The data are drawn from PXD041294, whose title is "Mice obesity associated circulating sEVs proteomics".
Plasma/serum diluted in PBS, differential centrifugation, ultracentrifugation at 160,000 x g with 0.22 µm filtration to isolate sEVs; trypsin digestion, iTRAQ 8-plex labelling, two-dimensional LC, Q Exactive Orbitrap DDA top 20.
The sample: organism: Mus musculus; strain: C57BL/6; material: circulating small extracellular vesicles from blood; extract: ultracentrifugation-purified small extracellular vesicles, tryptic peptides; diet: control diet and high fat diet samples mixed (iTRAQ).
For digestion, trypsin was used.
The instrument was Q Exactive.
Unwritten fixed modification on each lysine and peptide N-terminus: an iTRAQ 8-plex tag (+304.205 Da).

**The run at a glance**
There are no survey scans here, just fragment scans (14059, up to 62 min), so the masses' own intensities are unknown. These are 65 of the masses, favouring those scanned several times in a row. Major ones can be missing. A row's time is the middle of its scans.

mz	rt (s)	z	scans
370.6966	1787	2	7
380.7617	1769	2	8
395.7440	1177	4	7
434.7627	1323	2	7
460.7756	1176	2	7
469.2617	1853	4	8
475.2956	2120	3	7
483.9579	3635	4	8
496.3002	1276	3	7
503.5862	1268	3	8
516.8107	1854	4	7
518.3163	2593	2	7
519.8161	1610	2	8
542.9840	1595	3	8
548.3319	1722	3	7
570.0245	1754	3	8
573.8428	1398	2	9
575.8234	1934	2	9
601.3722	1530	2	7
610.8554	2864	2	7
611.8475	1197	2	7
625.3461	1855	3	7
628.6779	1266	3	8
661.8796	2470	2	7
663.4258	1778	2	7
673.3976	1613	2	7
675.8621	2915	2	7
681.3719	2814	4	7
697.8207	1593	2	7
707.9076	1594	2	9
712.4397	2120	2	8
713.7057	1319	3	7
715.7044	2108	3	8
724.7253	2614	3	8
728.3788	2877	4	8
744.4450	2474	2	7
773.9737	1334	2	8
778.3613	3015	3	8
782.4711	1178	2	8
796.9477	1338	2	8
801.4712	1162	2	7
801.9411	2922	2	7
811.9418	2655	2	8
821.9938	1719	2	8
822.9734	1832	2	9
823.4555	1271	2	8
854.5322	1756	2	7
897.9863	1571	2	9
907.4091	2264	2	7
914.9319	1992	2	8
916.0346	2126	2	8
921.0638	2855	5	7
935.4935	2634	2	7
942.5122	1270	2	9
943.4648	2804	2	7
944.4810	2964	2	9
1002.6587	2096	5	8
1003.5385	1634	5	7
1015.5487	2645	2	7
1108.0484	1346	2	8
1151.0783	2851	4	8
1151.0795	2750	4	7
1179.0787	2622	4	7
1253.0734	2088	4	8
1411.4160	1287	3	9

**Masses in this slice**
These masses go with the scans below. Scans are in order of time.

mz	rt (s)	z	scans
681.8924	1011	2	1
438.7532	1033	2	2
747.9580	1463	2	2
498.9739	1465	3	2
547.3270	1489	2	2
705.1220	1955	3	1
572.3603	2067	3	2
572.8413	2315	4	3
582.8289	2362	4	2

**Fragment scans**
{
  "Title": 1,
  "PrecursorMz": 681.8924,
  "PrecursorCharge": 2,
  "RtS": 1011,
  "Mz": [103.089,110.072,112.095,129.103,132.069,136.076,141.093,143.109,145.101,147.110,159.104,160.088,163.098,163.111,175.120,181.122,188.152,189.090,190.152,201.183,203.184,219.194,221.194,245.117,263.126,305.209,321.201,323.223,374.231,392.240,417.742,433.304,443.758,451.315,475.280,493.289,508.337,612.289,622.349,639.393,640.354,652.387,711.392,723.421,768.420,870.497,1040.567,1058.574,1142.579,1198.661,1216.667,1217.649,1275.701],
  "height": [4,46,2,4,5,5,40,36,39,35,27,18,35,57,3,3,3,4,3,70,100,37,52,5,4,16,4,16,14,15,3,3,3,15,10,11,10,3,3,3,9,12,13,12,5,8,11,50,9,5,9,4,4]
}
Leading candidate: STFAGSGK, 90%
What each peak is:
tag ion: 305.21
b1: 392.24
y1-H2O: 433.30
y1: 451.32
b2-H2O: 475.28
b2: 493.29
y2: 508.34
b3-H2O: 622.35
b3: 640.35
y4: 652.39
b4: 711.39
y5: 723.42
b5: 768.42
y6: 870.50

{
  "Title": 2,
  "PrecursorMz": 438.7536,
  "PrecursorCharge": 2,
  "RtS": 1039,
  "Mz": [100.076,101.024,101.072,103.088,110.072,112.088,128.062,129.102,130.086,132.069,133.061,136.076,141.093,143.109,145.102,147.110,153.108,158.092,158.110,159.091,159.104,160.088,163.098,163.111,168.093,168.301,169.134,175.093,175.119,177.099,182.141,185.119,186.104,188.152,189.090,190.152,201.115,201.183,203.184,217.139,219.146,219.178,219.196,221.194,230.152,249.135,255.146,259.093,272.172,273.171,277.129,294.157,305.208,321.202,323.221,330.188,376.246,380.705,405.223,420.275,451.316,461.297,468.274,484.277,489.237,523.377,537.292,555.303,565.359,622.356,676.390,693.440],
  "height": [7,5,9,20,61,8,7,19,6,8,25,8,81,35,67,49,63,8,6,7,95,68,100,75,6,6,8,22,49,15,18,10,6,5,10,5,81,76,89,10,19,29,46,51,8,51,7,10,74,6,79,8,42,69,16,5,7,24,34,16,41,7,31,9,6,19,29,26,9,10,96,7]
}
Leading candidate: not identified

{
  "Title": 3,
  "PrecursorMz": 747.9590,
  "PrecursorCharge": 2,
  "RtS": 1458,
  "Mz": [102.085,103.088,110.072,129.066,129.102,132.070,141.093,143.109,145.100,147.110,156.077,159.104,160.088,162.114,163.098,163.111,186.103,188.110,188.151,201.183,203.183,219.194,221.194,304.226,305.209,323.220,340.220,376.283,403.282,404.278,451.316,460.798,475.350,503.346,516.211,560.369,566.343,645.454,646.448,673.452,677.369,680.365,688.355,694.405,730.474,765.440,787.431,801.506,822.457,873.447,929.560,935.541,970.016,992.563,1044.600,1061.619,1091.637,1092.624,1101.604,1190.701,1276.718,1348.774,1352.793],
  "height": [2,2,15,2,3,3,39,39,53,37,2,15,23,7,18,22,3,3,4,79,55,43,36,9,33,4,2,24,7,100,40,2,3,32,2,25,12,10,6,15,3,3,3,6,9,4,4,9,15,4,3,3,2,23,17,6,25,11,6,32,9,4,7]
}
Leading candidate: VVGLGAQDK, 99%
What each peak is:
tag ion: 305.21
a1: 376.28
b1: 404.28
y1: 451.32
a2: 475.35
b2: 503.35
b3: 560.37
y2: 566.34
a4: 645.45
b4: 673.45
y3-NH3: 677.37
y3: 694.41
b5: 730.47
y4: 765.44
b6: 801.51
y5: 822.46
b7: 929.56
y6: 935.54
y7: 992.56
b8: 1044.60
y8: 1091.64

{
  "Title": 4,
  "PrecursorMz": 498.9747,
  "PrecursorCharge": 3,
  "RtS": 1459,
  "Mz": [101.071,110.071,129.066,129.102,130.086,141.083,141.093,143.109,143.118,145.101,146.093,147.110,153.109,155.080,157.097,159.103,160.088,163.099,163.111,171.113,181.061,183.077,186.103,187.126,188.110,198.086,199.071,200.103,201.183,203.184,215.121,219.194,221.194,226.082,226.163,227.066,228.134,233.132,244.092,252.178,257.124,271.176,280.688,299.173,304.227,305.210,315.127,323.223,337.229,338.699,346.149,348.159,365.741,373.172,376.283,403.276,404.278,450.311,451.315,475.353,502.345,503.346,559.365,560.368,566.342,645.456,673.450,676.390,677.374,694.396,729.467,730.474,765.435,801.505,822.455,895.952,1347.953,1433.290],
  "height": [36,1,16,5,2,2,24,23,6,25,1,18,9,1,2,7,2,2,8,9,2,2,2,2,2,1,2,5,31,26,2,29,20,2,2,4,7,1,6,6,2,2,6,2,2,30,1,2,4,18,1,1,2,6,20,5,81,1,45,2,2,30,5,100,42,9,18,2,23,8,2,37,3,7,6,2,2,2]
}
Same neutral mass as scan 3, in a different charge state and at about the same time. The peaks in common include scan 3's b4, b5, b6, y1, y2, y3, y4 and y5.
Leading candidate: VVGLGAQDK, 99%
What each peak is:
imm Q: 101.07
internal-GA: 129.07
internal-VG-CO: 129.10
internal-GL-CO: 143.12
internal-VG: 157.10
internal-GL: 171.11
internal-AQ: 200.10
y1++: 226.16
internal-GLG: 228.13
internal-QD: 244.09
internal-GAQ: 257.12
tag ion: 305.21
internal-AQD: 315.13
y3-H2O++: 338.70
a1: 376.28
b1: 404.28
y1: 451.32
a2: 475.35
b2: 503.35
b3: 560.37
y2: 566.34
a4: 645.46
b4: 673.45
y3-H2O: 676.39
y3-NH3: 677.37
y3: 694.40
b5: 730.47
y4: 765.44
b6: 801.51
y5: 822.46

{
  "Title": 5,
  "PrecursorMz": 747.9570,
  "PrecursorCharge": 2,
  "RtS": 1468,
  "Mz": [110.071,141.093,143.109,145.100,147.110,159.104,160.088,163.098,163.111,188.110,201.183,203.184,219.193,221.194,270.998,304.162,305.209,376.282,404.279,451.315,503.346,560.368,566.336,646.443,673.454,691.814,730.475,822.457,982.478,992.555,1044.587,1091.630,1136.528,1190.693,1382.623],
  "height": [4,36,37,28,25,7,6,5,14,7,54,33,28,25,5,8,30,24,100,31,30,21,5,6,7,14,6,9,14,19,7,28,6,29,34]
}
Same neutral mass as scan 4, at another charge and at about the same time. Shared peaks include scan 4's b1, b2, b3, b4, b5, y1, y2 and y5.
Leading candidate: VVGLGAQDK, 99%
What each peak is:
tag ion: 305.21
a1: 376.28
b1: 404.28
y1: 451.32
b2: 503.35
b3: 560.37
y2: 566.34
b4: 673.45
b5: 730.48
y5: 822.46
y7: 992.56
b8: 1044.59
y8: 1091.63

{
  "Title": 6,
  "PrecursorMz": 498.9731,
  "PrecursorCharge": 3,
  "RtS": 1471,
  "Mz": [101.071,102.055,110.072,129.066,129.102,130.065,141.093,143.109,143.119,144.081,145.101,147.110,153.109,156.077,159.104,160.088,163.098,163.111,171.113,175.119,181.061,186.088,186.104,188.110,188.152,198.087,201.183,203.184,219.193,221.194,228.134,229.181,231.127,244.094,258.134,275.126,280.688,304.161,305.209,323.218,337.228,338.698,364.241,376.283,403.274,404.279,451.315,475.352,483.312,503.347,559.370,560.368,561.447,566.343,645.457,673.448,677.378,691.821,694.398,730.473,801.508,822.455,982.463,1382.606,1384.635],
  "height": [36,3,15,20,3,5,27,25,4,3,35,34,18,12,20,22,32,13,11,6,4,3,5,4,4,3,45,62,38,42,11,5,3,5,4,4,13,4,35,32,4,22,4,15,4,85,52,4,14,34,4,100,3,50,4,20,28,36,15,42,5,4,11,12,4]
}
Same neutral mass as scan 5, at another charge and at about the same time. Shared peaks include scan 5's b1, b2, b3, b4, b5, y1, y2 and y5.
Leading candidate: VVGLGAQDK, 99%
What each peak is:
imm Q: 101.07
internal-GLG: 228.13
tag ion: 305.21
y3-H2O++: 338.70
a1: 376.28
b1: 404.28
y1: 451.32
a2: 475.35
b2: 503.35
b3: 560.37
y2: 566.34
a4: 645.46
b4: 673.45
y3-NH3: 677.38
y3: 694.40
b5: 730.47
b6: 801.51
y5: 822.46

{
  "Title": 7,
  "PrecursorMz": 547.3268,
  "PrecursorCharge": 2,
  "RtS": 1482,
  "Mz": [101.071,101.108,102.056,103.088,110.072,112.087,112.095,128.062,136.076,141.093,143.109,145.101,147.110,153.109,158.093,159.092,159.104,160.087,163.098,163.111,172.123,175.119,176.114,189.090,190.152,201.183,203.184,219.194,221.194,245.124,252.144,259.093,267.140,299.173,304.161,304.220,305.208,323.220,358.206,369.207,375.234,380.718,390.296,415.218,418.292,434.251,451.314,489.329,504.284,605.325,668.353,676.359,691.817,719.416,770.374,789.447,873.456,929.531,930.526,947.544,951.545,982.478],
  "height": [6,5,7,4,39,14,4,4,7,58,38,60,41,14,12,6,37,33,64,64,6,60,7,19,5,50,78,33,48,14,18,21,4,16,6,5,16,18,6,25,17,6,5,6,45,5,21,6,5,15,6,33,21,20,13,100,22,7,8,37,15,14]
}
Leading candidate: LATELSR, 98%
What each peak is:
imm E: 102.06
imm R-NH3: 112.09
y1-NH3: 158.09
y1: 175.12
y2-NH3: 245.12
y3-NH3: 358.21
y3: 375.23
a1: 390.30
b1: 418.29
b2: 489.33
y4: 504.28
y5: 605.33
y6: 676.36
b4: 719.42

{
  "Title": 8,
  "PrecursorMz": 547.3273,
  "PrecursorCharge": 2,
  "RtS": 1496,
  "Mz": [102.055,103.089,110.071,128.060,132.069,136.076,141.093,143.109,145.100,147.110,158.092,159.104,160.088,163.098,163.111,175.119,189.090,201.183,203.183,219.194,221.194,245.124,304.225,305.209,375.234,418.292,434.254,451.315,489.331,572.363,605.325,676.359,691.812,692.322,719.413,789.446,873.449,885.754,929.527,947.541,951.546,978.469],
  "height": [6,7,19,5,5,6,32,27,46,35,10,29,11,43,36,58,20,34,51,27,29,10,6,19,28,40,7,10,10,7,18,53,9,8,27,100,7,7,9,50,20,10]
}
The same precursor as scan 7 and at about the same time. Recurring here: scan 7's b1, b2, b4, y1, y3, y5 and y6.
Leading candidate: LATELSR, 90%
What each peak is:
imm E: 102.06
y1-NH3: 158.09
y1: 175.12
y2-NH3: 245.12
tag ion: 305.21
y3: 375.23
b1: 418.29
b2: 489.33
b3-H2O: 572.36
y5: 605.33
y6: 676.36
b4: 719.41

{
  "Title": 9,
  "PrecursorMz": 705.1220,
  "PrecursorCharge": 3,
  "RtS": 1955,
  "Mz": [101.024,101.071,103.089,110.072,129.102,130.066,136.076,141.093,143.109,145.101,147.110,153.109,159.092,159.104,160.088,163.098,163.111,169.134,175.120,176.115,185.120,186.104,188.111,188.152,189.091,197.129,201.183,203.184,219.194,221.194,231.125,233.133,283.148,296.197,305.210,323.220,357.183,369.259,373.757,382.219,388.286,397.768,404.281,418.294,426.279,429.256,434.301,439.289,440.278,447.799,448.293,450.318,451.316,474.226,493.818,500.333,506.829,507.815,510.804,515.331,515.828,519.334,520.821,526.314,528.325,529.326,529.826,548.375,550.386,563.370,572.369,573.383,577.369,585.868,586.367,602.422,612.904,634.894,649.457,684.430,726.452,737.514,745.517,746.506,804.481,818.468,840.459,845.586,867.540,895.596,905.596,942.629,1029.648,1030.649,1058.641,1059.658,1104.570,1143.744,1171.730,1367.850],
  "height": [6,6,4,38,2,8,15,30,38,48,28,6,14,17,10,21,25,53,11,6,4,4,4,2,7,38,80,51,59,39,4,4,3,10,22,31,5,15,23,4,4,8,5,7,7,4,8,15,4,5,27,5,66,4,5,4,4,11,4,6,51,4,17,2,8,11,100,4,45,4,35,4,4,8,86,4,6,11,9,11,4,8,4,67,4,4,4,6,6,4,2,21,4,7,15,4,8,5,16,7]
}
Leading candidate: KGTYIPVPVVK, 99%
What each peak is:
imm Y: 136.08
internal-VPV: 296.20
tag ion: 305.21
b1++: 369.26
y4++: 373.76
b2++: 397.77
b3-H2O++: 439.29
b3++: 448.29
y1: 451.32
b4-H2O++: 520.82
b4++: 529.83
y2: 550.39
b5-H2O++: 577.37
b5++: 586.37
b6++: 634.89
y3: 649.46
b7++: 684.43
b1: 737.51
y4: 746.51
y5: 845.59
y6: 942.63
a4: 1030.65
b4: 1058.64
b5: 1171.73
b7: 1367.85

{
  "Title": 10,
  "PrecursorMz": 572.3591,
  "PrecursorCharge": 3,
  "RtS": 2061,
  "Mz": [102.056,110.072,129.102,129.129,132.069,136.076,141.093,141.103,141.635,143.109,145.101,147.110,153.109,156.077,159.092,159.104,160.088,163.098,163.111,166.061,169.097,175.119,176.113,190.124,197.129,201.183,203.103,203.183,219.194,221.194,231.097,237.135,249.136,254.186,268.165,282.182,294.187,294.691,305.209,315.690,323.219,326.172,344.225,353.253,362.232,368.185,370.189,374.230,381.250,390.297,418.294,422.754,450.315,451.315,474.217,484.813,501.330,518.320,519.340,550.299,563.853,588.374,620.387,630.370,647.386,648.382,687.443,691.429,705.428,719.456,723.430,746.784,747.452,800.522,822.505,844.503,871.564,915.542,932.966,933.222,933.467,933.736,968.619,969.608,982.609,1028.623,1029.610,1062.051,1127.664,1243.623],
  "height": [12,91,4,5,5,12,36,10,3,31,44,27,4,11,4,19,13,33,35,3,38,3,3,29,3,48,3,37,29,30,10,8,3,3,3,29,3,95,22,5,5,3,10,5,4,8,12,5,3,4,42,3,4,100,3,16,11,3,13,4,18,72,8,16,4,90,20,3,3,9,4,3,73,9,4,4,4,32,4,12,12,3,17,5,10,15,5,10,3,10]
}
Leading candidate: LTEVPALVHK, 99%
What each peak is:
imm E: 102.06
imm H: 110.07
internal-PA-CO: 141.10
internal-PA: 169.10
internal-VP: 197.13
internal-TE-CO: 203.10
internal-TE: 231.10
internal-VH: 237.14
internal-VPA: 268.17
internal-PAL: 282.18
y2++: 294.69
tag ion: 305.21
internal-EVP: 326.17
y3++: 344.23
internal-VPAL: 381.25
a1: 390.30
b1: 418.29
y1: 451.32
y6++: 484.81
b2-H2O: 501.33
b2: 519.34
y2: 588.37
a3: 620.39
b3-H2O: 630.37
b3: 648.38
y3: 687.44
a4: 719.46
b4: 747.45
y4: 800.52
b5: 844.50
y5: 871.56
b6: 915.54
y6: 968.62
b7: 1028.62

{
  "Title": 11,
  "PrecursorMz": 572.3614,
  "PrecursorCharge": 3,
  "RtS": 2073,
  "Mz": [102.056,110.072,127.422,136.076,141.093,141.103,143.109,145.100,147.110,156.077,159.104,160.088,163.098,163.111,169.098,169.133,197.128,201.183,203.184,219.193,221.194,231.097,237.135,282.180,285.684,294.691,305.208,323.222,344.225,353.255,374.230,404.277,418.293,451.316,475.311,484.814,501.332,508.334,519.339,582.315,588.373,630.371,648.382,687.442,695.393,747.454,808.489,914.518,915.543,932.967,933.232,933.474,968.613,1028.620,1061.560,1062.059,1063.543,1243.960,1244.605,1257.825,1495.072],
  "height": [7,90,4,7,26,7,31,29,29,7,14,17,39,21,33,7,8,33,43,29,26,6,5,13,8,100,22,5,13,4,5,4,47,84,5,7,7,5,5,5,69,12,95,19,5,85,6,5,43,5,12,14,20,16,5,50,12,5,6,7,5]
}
Same precursor as scan 10 and at about the same time. Shared peaks include that scan's b7, y1, y2, y2++, y3, y3++, y6 and y6++.
Leading candidate: LTEVPALVHK, 99%
What each peak is:
imm E: 102.06
imm H: 110.07
internal-PA-CO: 141.10
internal-PA: 169.10
internal-VP-CO: 169.13
internal-VP: 197.13
internal-TE: 231.10
internal-VH: 237.14
internal-PAL: 282.18
y2++: 294.69
y3++: 344.23
b1: 418.29
y1: 451.32
y6++: 484.81
b2-H2O: 501.33
b2: 519.34
y2: 588.37
b3-H2O: 630.37
b3: 648.38
y3: 687.44
b4: 747.45
b6: 915.54
y6: 968.61
b7: 1028.62

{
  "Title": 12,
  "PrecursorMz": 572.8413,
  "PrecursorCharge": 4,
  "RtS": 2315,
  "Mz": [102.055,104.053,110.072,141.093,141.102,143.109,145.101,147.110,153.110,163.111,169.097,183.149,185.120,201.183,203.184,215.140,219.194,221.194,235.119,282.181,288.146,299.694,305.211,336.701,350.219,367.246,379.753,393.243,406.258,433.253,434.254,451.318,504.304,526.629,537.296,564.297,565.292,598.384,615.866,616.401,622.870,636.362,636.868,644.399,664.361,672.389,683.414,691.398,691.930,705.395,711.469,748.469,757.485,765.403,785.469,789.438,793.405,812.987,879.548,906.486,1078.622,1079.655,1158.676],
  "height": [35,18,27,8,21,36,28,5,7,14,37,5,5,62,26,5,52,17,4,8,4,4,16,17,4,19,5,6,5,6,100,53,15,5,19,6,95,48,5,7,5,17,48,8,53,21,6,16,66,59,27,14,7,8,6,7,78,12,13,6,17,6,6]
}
Leading candidate: EMVELPLRHPALFK, 99%
What each peak is:
imm E: 102.06
imm M: 104.05
imm H: 110.07
internal-PA-CO: 141.10
internal-PA: 169.10
internal-HP: 235.12
internal-PAL: 282.18
y2++: 299.69
tag ion: 305.21
internal-PLR: 367.25
a1: 406.26
b1: 434.25
y1: 451.32
internal-PLRH: 504.30
b11+++: 526.63
a2: 537.30
b2: 565.29
y2: 598.38
a3: 636.36
b8++: 636.87
b3: 664.36
internal-PLRHPA: 672.39
y9-NH3++: 683.41
y9++: 691.93
b9++: 705.40
y3: 711.47
y10++: 748.47
b11++: 789.44
b4: 793.41
y11++: 812.99
y5: 879.55
b5: 906.49

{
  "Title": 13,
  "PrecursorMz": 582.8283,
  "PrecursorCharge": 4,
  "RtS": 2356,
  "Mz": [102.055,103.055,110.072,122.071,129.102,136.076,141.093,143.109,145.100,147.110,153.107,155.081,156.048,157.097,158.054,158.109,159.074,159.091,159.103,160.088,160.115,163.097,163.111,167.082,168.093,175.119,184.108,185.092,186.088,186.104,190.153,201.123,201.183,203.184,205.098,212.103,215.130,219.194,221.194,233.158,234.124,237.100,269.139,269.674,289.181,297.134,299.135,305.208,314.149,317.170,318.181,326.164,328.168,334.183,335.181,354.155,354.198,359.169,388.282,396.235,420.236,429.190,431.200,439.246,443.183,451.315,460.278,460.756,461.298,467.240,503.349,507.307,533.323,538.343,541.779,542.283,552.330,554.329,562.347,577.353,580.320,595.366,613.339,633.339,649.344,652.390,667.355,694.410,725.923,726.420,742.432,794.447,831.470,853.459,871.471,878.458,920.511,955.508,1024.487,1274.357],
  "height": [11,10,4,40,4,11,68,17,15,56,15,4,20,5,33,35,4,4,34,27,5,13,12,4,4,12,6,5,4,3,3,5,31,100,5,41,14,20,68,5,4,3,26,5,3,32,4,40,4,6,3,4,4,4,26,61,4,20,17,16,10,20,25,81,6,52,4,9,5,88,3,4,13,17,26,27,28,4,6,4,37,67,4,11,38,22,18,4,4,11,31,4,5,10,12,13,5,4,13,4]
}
Leading candidate: unidentified

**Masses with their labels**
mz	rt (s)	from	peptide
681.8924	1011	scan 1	STFAGSGK
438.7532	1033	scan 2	unlabelled
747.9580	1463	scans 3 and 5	VVGLGAQDK
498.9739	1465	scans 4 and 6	VVGLGAQDK
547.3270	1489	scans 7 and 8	LATELSR
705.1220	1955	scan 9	KGTYIPVPVVK
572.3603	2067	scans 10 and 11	LTEVPALVHK
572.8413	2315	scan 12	EMVELPLRHPALFK
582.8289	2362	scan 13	unlabelled